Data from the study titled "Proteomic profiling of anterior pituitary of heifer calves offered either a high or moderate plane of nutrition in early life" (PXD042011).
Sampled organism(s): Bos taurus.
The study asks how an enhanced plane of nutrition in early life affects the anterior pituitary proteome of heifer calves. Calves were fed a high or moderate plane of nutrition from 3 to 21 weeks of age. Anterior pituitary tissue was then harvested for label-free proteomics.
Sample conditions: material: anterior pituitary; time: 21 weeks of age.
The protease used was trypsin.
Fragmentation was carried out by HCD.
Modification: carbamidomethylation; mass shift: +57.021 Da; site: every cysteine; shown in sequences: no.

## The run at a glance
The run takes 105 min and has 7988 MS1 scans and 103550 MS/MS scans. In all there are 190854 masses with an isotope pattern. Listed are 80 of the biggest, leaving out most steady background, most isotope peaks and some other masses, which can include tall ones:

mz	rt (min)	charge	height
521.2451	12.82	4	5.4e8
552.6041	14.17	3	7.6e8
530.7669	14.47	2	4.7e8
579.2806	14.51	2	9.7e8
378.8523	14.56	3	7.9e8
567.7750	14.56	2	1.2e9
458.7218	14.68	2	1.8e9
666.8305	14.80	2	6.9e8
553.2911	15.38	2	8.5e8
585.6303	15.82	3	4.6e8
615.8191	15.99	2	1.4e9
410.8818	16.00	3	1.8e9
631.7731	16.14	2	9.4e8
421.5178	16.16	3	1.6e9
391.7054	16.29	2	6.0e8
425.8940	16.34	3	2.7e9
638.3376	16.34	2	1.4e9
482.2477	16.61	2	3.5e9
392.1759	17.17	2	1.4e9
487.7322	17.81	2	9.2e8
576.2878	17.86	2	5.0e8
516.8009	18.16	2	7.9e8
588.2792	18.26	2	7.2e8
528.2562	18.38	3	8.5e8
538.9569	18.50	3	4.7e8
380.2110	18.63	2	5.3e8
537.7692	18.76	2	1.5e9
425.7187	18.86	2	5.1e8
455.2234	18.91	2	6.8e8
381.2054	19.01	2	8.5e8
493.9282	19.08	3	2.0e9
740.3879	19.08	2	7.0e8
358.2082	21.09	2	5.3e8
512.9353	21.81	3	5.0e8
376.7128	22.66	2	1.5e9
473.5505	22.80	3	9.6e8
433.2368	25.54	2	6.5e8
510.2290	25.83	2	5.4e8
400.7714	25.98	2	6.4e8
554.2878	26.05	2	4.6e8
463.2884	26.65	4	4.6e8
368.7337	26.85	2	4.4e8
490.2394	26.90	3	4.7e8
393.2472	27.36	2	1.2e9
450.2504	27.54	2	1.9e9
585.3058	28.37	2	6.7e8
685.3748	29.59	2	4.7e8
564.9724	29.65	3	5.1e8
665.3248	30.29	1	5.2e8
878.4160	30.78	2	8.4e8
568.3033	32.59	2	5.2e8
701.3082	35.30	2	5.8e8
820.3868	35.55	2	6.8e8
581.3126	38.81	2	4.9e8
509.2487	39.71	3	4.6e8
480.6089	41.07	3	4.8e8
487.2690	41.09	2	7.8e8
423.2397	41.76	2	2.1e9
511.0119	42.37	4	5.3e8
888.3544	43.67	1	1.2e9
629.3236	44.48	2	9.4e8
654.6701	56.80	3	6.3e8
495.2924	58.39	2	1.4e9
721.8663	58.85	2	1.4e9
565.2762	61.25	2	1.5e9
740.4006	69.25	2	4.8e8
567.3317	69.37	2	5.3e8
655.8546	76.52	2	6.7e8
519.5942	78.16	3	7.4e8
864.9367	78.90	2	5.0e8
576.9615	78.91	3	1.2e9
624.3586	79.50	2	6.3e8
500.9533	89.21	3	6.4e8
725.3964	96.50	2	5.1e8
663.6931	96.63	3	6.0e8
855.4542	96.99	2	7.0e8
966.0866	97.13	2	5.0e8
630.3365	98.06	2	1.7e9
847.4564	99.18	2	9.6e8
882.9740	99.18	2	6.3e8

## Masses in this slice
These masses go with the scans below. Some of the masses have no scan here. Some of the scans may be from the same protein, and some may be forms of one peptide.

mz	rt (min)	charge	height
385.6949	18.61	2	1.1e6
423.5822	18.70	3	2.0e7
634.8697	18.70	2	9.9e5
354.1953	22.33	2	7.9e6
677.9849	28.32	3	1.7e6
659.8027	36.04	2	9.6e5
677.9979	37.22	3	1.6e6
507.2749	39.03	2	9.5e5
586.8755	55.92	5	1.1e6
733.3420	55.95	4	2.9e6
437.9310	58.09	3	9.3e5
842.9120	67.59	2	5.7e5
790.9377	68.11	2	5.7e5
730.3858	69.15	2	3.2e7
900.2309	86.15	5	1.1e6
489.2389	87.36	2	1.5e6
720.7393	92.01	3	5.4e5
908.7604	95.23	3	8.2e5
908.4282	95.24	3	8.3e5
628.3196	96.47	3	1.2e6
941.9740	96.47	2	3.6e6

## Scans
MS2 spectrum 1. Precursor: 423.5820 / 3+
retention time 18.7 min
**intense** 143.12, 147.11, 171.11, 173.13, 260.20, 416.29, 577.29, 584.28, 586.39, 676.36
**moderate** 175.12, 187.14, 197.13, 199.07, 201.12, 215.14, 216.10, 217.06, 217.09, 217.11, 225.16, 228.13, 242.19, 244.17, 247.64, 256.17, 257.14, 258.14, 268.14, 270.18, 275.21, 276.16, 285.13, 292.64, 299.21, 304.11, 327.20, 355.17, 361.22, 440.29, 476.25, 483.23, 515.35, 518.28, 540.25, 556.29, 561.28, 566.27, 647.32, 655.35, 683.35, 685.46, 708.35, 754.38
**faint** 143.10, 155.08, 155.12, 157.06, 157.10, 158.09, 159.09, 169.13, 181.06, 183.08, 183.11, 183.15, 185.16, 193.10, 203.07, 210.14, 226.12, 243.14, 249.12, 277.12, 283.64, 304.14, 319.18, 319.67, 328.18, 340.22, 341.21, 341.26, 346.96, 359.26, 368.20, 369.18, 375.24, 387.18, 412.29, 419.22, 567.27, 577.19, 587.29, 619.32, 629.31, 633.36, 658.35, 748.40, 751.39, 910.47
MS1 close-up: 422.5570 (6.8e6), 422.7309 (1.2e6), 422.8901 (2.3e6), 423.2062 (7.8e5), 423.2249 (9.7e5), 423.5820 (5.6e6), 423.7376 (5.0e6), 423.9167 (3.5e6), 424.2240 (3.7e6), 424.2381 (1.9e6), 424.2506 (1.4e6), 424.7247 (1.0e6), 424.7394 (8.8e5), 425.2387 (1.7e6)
First choice: VAAAQNQVQVLK
P(correct): 0.95
Runners-up: -
From: Kinesin family member 7 (KIF7, A0A3Q1LM07)
Peak identities: 143.12 (a2); 586.39 (y5); 147.11 (y1); 171.11 (b2); 260.20 (y2); 327.20 (int. VQV); 683.35 (b7); 244.17 (y4^2); 440.29 (int. VQVL); 655.35 (a7); 242.19 (y2-H2O); 910.47 (b9); 341.26 (y3-H2O); 359.26 (y3)

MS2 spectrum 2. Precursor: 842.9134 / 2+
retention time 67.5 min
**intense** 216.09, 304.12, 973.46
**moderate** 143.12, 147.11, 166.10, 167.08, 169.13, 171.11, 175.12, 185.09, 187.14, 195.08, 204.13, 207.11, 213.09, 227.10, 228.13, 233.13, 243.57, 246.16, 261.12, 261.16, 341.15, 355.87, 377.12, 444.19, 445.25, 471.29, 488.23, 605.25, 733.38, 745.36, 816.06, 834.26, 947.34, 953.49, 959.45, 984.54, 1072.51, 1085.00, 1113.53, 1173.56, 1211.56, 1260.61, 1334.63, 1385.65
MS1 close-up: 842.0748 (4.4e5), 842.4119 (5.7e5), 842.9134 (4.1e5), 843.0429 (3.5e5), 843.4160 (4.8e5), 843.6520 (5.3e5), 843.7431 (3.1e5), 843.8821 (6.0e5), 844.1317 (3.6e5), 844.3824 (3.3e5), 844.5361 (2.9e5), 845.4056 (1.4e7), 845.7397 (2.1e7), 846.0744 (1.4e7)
First choice: VAAGPDTVMSFYNGVR via the M+1 peak
P(correct): 0.90
Runners-up: -
From: Histone-lysine N-methyltransferase SETD7 (SETD7, A0ABI0NZS0)
Peak identities: 973.46 (y8); 171.11 (b2); 175.12 (y1); 1072.51 (y9); 1173.56 (y10); 143.12 (a2); 341.15 (int. AGPD); 1385.65 (y12); 445.25 (y4)

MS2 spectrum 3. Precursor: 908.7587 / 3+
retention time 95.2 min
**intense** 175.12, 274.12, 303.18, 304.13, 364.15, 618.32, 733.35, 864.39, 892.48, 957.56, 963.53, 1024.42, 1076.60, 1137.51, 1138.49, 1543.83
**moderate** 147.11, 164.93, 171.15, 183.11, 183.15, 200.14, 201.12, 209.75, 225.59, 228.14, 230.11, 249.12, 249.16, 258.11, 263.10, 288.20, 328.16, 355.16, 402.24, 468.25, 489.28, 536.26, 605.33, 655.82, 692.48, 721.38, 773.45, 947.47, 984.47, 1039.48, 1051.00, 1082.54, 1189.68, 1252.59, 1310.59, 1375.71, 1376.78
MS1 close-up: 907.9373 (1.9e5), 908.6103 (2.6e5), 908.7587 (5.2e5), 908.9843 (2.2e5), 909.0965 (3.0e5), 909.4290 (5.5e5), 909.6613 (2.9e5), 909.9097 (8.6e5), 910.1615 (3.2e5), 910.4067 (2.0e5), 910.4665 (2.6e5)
First choice: QVTKEDFVTFDYILCMDESNLR via the M+1 peak
P(correct): 0.99
Runners-up: -
From: Low molecular weight phosphotyrosine protein phosphatase (ACP1, P11064)
Peak identities: 1024.42 (y8); 1137.51 (y9); 175.12 (y1); 733.35 (y6); 864.39 (y7); 618.32 (y5); 364.15 (int. TFD); 288.20 (y2); 489.28 (y4); 200.14 (a2); 402.24 (y3); 655.82 (b11^2); 947.47 (b8); 228.14 (b2)

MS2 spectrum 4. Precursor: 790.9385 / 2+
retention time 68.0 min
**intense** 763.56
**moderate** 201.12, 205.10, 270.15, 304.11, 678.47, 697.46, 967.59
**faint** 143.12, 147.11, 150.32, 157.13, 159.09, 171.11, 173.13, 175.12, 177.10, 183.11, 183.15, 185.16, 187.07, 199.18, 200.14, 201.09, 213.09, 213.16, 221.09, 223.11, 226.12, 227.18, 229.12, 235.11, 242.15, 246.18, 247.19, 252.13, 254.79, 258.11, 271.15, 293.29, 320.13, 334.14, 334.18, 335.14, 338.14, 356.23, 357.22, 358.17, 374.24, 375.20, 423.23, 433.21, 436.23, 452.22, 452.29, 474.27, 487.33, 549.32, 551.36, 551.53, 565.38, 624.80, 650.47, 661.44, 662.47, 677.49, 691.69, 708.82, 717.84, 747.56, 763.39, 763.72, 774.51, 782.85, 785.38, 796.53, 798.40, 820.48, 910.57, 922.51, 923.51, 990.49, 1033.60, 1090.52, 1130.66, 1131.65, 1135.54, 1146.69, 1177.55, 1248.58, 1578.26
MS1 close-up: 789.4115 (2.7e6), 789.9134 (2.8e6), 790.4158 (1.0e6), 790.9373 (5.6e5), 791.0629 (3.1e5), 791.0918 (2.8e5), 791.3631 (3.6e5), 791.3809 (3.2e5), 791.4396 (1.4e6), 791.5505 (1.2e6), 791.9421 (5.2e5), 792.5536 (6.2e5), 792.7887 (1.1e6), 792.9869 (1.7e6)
First choice: LSSYYGNVPLIQVK
P(correct): 0.99
Runners-up: -
From: Putative pre-mRNA-splicing factor ATP-dependent RNA helicase DHX32 (DHX32, A7MBI4)
Peak identities: 697.46 (y6); 967.59 (y9); 201.12 (b2); 270.15 (b3-H2O); 147.11 (y1); 1130.66 (y10); 173.13 (a2); 796.53 (y7); 374.24 (y3); 357.22 (y3-NH3); 183.11 (b2-H2O); 910.57 (y8); 356.23 (y3-H2O); 487.33 (y4); 433.21 (b4-H2O); 246.18 (y2)
Likely interfering peptide: GLQHLYALVLVNNK (2+, m/z 791.46): 171.11 (b2); 375.20 (y3); 474.27 (y4); 549.32 (b5); 1033.60 (y9); 1146.69 (y10)

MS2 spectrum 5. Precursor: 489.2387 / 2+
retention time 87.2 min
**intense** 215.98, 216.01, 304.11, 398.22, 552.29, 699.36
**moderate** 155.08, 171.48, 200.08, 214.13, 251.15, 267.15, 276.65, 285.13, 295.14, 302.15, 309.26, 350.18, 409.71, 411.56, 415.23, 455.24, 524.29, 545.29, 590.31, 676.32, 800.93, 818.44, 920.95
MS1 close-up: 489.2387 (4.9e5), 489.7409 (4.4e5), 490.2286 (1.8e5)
First choice: no reliable match

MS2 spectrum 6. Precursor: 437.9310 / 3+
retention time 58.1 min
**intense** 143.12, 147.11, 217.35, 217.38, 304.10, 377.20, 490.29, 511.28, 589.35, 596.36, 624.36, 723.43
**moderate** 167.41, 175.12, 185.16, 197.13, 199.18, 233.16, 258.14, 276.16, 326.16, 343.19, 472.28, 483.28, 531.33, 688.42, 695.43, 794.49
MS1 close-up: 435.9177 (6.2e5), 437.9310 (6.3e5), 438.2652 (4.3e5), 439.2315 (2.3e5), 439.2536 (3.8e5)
First choice: WRPALVVLTEK
P(correct): 0.99
Runners-up: -
From: Syntrophin beta 1 (SNTB1, F1MDV3)
Peak identities: 624.36 (b5); 490.29 (y4); 723.43 (b6); 147.11 (y1); 377.20 (y3); 589.35 (y5); 596.36 (a5); 511.28 (b4); 258.14 (y2-H2O); 276.16 (y2); 343.19 (b2); 472.28 (y4-H2O); 688.42 (y6); 326.16 (b2-NH3); 483.28 (a4)

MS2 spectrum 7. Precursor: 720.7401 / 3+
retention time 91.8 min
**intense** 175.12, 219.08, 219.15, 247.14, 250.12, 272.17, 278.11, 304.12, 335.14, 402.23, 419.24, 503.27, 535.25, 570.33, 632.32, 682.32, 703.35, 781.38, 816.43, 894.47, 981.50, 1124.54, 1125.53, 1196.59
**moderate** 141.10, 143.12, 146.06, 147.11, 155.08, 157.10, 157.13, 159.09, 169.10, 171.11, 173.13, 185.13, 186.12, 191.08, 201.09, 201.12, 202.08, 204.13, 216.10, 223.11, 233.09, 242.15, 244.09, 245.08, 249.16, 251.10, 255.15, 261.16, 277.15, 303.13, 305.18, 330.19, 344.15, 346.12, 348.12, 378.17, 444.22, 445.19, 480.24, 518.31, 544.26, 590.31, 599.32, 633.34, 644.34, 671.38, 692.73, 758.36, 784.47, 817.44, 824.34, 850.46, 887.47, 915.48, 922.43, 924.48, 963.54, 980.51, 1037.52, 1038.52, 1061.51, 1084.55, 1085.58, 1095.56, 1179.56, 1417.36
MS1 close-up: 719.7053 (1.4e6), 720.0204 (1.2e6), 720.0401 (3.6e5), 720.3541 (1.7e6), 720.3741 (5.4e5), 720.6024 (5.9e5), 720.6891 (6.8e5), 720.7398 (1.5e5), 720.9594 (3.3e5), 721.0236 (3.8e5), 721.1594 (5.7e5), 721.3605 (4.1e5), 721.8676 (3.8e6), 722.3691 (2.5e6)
First choice: RQATTIIADNIIFLSDQIK
P(correct): 0.90
Runners-up: -
From: Single-stranded DNA-binding protein, mitochondrial (SSBP1, Q32PB0)
Peak identities: 419.24 (b8-H2O^2); 503.27 (y4); 850.46 (y7); 963.54 (y8); 671.38 (b6); 1084.55 (b10); 784.47 (b7); 590.31 (y5); 147.11 (y1); 644.34 (y11-H2O^2); 599.32 (b11^2)

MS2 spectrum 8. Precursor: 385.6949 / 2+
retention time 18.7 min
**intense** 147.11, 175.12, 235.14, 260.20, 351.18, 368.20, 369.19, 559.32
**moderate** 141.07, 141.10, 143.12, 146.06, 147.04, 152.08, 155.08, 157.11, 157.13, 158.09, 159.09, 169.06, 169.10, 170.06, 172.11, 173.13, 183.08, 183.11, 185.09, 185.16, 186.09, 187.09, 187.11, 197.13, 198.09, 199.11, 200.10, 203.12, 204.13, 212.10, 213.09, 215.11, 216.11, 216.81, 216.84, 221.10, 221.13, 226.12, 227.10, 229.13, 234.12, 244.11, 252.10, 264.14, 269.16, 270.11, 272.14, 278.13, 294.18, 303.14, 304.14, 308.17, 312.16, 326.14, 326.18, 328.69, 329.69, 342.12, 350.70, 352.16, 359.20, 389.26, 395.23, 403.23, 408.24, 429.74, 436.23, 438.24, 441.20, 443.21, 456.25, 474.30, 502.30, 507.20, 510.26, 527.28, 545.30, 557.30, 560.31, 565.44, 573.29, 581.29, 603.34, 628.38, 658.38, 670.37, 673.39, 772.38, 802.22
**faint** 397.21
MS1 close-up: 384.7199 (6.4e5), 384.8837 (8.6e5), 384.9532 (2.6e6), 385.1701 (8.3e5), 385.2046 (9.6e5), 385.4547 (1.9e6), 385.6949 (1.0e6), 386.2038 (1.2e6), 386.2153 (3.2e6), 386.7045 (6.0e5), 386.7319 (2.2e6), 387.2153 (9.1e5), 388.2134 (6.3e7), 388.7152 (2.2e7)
First choice: GWAPPDK
P(correct): 0.55
Runners-up: -
From: Metalloproteinase inhibitor 3 (TIMP3, P79121), if the peptide is right
Peak identities: 147.11 (y1); 456.25 (y4); 216.11 (a2); 527.28 (y5); 244.11 (b2); 359.20 (y3); 159.09 (W immonium); 510.26 (y5-NH3); 438.24 (y4-H2O)

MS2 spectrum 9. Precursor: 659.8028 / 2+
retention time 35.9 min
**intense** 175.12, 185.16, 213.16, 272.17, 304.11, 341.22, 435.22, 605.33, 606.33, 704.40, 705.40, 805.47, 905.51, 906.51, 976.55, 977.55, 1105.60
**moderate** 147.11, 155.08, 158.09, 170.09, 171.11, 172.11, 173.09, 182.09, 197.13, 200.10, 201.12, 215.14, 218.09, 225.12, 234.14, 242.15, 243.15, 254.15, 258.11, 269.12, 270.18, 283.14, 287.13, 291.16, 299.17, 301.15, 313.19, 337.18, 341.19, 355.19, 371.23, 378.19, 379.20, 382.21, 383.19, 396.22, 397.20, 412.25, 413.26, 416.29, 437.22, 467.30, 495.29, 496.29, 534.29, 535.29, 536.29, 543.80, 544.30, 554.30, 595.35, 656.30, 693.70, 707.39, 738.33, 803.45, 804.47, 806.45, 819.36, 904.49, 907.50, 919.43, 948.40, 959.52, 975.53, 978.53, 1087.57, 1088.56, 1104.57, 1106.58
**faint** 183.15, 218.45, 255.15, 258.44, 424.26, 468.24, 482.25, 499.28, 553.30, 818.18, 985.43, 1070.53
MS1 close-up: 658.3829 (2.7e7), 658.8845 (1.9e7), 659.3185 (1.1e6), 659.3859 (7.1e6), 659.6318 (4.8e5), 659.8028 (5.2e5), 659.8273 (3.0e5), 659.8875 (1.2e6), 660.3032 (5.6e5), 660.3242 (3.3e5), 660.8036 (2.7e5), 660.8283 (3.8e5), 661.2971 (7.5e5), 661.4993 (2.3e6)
First choice: GAEIEYGMAYSK
P(correct): 0.90
Runners-up: -
From: Myeloid-derived growth factor (MYDGF, P62248)
Peak identities: 258.11 (b3); 147.11 (y1); 234.14 (y2); 379.20 (y3-H2O); 819.36 (y7); 397.20 (y3); 948.40 (y8); 656.30 (y6); 468.24 (y4)
Likely interfering peptide: VLQATVVAVGSGSK (2+, m/z 658.38): 213.16 (b2); 291.16 (y3); 378.19 (y4); 412.25 (b4); 975.53 (y11)

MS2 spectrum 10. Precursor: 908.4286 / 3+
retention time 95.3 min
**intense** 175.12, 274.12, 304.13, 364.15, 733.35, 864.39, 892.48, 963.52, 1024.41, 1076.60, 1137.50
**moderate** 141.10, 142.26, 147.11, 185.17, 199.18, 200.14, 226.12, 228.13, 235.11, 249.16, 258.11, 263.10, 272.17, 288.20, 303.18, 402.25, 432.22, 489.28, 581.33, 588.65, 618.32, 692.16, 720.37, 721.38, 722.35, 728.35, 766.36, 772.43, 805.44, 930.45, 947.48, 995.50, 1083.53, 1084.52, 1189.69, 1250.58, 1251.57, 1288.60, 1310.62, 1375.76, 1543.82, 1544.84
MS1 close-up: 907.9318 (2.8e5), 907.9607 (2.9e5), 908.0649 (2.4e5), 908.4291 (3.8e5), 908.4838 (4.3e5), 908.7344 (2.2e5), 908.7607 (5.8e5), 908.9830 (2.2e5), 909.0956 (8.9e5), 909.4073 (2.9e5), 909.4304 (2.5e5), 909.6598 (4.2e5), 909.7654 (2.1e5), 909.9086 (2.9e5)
First choice: QVTKEDFVTFDYILCMDESNLR
P(correct): 0.99
Runners-up: -
From: Low molecular weight phosphotyrosine protein phosphatase (ACP1, P11064)
Peak identities: 1024.41 (y8); 1137.50 (y9); 864.39 (y7); 733.35 (y6); 274.12 (int. LC); 175.12 (y1); 364.15 (int. TFD); 1310.62 (b11); 489.28 (y4); 288.20 (y2); 228.13 (b2); 618.32 (y5); 930.45 (b15^2); 402.25 (y3); 200.14 (a2); 947.48 (b8); 1250.58 (y10); 263.10 (int. DF); 235.11 (int. DF-CO); 728.35 (b12-H2O^2)

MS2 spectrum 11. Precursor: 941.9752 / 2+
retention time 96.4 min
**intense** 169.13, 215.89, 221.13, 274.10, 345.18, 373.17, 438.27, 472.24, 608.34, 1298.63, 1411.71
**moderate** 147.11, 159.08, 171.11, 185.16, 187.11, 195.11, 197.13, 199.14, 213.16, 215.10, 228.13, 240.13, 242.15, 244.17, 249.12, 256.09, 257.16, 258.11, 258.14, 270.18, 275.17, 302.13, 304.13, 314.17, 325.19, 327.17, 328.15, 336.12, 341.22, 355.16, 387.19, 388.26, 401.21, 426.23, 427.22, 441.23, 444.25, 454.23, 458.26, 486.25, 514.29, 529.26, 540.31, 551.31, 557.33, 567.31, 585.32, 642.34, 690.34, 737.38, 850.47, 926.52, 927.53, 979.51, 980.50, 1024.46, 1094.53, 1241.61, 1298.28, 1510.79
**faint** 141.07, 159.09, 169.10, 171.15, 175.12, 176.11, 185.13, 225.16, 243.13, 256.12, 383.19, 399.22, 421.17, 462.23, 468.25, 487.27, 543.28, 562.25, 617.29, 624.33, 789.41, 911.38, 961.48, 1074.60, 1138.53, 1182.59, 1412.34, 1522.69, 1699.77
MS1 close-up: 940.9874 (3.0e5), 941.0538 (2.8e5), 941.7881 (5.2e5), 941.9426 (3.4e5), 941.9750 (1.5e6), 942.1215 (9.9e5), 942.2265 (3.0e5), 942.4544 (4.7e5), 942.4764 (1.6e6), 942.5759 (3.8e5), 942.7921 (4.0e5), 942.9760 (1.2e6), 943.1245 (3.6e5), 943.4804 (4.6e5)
First choice: ASDVVLGFDELEGYLQK
P(correct): 0.99
Runners-up: -
From: Galactose mutarotase (GALM, Q5EA79)
Peak identities: 373.17 (b4); 1298.63 (y11); 274.10 (b3); 1411.71 (y12); 345.18 (a4); 472.24 (b5); 608.34 (y5); 256.09 (b3-H2O); 1094.53 (y9); 444.25 (a5); 388.26 (y3); 1241.61 (y10); 454.23 (b5-H2O); 1510.79 (y13); 737.38 (y6); 401.21 (int. SDVV); 302.13 (int. SDV); 585.32 (b6); 187.11 (int. DV-CO); 147.11 (y1); 850.47 (y7); 275.17 (y2); 314.17 (int. DVV); 258.14 (y2-NH3); 979.51 (y8); 551.31 (y4); 199.14 (int. VV); 242.15 (int. LQ); 213.16 (int. VL); 567.31 (b6-H2O); 642.34 (b7); 215.10 (int. DV); 171.11 (int. LG); 185.16 (int. VL-CO); 257.16 (y2-H2O); 557.33 (a6); 159.08 (b2); 270.18 (int. VLG); 355.16 (b4-H2O); 171.15 (int. VV-CO); 243.13 (int. EL); 141.07 (b2-H2O); 624.33 (b7-H2O); 789.41 (b8); 462.23 (int. GYLQ)

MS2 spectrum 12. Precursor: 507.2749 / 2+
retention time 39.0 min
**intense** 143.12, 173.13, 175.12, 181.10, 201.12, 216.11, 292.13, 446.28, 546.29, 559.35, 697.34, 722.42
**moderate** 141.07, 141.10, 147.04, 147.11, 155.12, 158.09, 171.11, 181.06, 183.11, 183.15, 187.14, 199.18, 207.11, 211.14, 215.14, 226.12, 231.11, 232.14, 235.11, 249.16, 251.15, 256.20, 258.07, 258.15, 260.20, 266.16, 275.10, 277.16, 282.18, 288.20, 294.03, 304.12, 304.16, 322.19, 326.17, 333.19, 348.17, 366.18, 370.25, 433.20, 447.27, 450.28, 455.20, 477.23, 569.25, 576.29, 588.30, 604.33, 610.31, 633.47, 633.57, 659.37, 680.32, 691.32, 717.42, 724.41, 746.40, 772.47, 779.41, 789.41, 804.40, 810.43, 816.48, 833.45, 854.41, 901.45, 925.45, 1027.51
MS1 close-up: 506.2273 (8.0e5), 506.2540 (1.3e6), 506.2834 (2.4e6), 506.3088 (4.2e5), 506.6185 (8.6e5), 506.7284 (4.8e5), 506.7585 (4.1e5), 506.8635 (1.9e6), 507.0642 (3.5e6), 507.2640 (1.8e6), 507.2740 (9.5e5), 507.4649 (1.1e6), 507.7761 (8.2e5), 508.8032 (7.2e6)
First choice: YQYLLTGR
P(correct): 0.99
Runners-up: -
From: Metalloproteinase inhibitor 3 (TIMP3, P79121)
Peak identities: 722.42 (y6); 175.12 (y1); 292.13 (b2); 446.28 (y4); 559.35 (y5); 833.45 (y7-NH3); 275.10 (b2-NH3); 158.09 (y1-NH3); 333.19 (y3); 232.14 (y2); 455.20 (b3)

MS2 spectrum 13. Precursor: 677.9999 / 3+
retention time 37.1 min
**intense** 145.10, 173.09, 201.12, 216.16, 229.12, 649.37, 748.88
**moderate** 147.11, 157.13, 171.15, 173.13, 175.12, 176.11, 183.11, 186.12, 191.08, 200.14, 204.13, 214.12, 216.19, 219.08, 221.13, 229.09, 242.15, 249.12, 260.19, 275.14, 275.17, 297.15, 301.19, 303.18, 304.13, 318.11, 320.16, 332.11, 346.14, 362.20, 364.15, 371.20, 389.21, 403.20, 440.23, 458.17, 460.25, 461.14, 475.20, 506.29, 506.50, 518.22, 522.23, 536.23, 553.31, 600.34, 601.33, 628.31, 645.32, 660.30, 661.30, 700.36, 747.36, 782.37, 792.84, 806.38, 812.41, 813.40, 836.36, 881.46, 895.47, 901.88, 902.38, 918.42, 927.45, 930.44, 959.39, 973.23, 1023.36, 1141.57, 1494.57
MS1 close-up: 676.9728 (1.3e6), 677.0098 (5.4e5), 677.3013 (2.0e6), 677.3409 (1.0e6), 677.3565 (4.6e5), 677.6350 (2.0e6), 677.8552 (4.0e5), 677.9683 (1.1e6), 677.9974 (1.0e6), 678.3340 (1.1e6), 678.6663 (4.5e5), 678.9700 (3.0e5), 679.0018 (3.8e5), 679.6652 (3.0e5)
First choice: TAFTDPPERVPEAVCSQK
P(correct): 0.99
Runners-up: -
From: Syntrophin beta 1 (SNTB1, F1MDV3)
Peak identities: 748.88 (y13^2); 145.10 (a2); 173.09 (b2); 147.11 (y1); 346.14 (int. FTD-H2O); 364.15 (int. FTD); 320.16 (b3); 918.42 (y8); 275.17 (y2); 475.20 (int. VCSQ); 522.23 (y4); 518.22 (b5-H2O); 930.44 (y16^2); 700.36 (y12^2); 403.20 (b4-H2O); 536.23 (b5); 362.20 (y3); 747.36 (b14-NH3^2); 806.38 (y14^2)

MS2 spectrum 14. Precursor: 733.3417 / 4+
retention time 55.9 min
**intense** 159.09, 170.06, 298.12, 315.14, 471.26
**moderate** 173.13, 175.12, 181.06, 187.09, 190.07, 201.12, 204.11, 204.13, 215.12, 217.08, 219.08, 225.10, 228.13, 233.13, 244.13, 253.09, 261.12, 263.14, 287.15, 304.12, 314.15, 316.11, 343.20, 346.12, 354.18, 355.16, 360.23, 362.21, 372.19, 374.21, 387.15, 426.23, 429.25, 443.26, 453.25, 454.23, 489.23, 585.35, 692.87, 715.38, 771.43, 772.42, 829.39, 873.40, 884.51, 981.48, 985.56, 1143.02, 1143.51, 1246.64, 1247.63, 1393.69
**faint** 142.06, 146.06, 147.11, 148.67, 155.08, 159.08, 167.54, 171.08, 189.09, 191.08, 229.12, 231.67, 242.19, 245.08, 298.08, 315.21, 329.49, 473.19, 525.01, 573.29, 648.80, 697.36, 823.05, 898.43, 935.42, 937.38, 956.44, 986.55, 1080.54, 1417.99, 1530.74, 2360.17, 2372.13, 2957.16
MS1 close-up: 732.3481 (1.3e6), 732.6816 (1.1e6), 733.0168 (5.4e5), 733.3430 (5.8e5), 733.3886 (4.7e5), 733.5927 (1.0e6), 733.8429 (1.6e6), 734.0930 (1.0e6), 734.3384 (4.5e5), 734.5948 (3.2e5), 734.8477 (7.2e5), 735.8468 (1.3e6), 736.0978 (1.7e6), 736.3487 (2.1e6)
First choice: WQMSLGTSEDHQHFTCTIWRPQGK
P(correct): 0.99
Runners-up: -
From: Myeloid-derived growth factor (MYDGF, P62248)
Peak identities: 159.09 (W immonium); 298.12 (b2-NH3); 315.14 (b2); 771.43 (y6); 1143.51 (y19^2 13C); 287.15 (a2); 985.56 (y8); 1247.63 (y10 13C); 585.35 (y5); 1246.64 (y10); 1393.69 (y11); 1143.02 (y19^2); 204.13 (y2); 429.25 (y4); 884.51 (y7); 873.40 (b8-H2O); 697.36 (y11^2); 898.43 (y14^2); 1530.74 (y12); 147.11 (y1); 573.29 (y9^2)

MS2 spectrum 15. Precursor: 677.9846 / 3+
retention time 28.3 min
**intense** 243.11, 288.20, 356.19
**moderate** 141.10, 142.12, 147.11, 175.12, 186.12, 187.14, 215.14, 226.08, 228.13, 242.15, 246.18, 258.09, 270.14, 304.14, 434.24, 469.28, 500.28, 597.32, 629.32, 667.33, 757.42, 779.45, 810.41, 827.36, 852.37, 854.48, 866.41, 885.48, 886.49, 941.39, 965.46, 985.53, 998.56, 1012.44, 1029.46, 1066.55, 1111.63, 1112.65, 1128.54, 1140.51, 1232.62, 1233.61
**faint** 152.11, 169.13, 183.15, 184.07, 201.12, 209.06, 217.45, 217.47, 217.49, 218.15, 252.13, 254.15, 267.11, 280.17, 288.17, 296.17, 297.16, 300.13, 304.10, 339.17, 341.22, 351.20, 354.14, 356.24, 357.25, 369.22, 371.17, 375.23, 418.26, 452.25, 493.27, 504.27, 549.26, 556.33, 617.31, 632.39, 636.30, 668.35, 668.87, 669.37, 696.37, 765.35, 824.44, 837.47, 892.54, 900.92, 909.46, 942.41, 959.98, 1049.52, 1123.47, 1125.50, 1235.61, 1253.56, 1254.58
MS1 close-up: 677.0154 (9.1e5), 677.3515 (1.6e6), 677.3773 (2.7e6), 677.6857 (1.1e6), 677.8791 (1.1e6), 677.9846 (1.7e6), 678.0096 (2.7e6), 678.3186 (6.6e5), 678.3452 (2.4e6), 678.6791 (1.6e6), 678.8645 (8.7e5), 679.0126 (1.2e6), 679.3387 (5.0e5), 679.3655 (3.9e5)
First choice: LRDPDVNPCLSESDASTR
P(correct): 0.90
Runners-up: -
From: Coiled-coil-helix-coiled-coil-helix domain-containing protein 7 (CHCHD7, Q17Q91)
Peak identities: 810.41 (b7); 852.37 (y8); 175.12 (y1); 965.46 (y9); 434.24 (y4); 765.35 (y7); 636.30 (y6); 696.37 (b6); 1125.50 (y10); 549.26 (y5)

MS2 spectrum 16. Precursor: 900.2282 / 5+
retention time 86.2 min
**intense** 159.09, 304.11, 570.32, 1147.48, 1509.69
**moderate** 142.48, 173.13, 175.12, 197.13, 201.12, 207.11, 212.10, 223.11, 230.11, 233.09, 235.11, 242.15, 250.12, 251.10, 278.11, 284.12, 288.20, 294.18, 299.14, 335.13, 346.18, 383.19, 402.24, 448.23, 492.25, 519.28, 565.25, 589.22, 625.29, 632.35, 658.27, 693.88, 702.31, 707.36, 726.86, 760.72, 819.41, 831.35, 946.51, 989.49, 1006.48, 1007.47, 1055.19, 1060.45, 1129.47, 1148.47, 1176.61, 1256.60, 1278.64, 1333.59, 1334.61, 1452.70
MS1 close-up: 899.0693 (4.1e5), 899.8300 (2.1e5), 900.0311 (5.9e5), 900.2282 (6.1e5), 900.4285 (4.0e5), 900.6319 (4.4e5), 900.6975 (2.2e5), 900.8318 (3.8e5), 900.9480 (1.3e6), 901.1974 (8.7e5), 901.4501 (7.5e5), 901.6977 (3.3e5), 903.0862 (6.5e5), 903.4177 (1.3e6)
First choice: HSGFCLETQSWPDAVN(deam)QPHFPPVLLKPGEEYDHTTWFK via the M+1 peak
P(correct): 0.45
Runners-up: HSGFCLETQSWPDAVNQ(deam)PHFPPVLLKPGEEYDHTTWFK via the M+1 peak (0.10)
From: Galactose mutarotase (GALM, Q5EA79), if the peptide is right
Peak identities (top candidate): 159.09 (W immonium); 1509.69 (y12); 1147.48 (b10); 831.35 (b7); 1129.47 (b10-H2O); 1333.59 (b11); 702.31 (b6); 1055.19 (y27^3); 383.19 (int. PDAV); 1060.45 (b9); 589.22 (b5); 294.18 (y2); 819.41 (y6); 658.27 (b11-H2O^2); 284.12 (int. PDA); 565.25 (b10-H2O^2)

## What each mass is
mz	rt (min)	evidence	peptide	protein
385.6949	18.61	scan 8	GWAPPDK (uncertain)	TIMP3, if the peptide is right
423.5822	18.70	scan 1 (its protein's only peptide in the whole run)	VAAAQNQVQVLK	KIF7 (rests on one peptide)
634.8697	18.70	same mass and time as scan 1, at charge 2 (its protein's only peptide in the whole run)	VAAAQNQVQVLK	KIF7 (rests on one peptide)
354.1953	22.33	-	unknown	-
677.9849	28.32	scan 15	LRDPDVNPCLSESDASTR	CHCHD7
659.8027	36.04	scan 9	GAEIEYGMAYSK	MYDGF
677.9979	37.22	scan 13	TAFTDPPERVPEAVCSQK	SNTB1
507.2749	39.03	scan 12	YQYLLTGR	TIMP3
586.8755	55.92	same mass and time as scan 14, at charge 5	WQMSLGTSEDHQHFTCTIWRPQGK	MYDGF
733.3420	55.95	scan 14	WQMSLGTSEDHQHFTCTIWRPQGK	MYDGF
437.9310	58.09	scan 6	WRPALVVLTEK	SNTB1
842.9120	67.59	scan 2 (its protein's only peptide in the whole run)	VAAGPDTVMSFYNGVR via the M+1 peak	SETD7 (rests on one peptide)
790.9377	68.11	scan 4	LSSYYGNVPLIQVK	DHX32
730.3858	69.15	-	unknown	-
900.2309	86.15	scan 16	HSGFCLETQSWPDAVN(deam)QPHFPPVLLKPGEEYDHTTWFK via the M+1 peak (only a guess)	GALM, if the peptide is right
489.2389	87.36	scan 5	unknown	-
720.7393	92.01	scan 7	RQATTIIADNIIFLSDQIK	SSBP1
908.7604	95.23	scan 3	QVTKEDFVTFDYILCMDESNLR via the M+1 peak	ACP1
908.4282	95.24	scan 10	QVTKEDFVTFDYILCMDESNLR	ACP1
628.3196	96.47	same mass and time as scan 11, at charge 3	ASDVVLGFDELEGYLQK	GALM
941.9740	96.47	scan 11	ASDVVLGFDELEGYLQK	GALM

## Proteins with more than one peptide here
- Scans 6 and 13: 2 peptides of Syntrophin beta 1 (SNTB1, F1MDV3). These scans cover residues 75-92 and 323-333 of its 520 residues.
- Scans 9 and 14: 2 peptides of Myeloid-derived growth factor (MYDGF, P62248). These scans cover residues 78-101 and 115-126 of its 174 residues.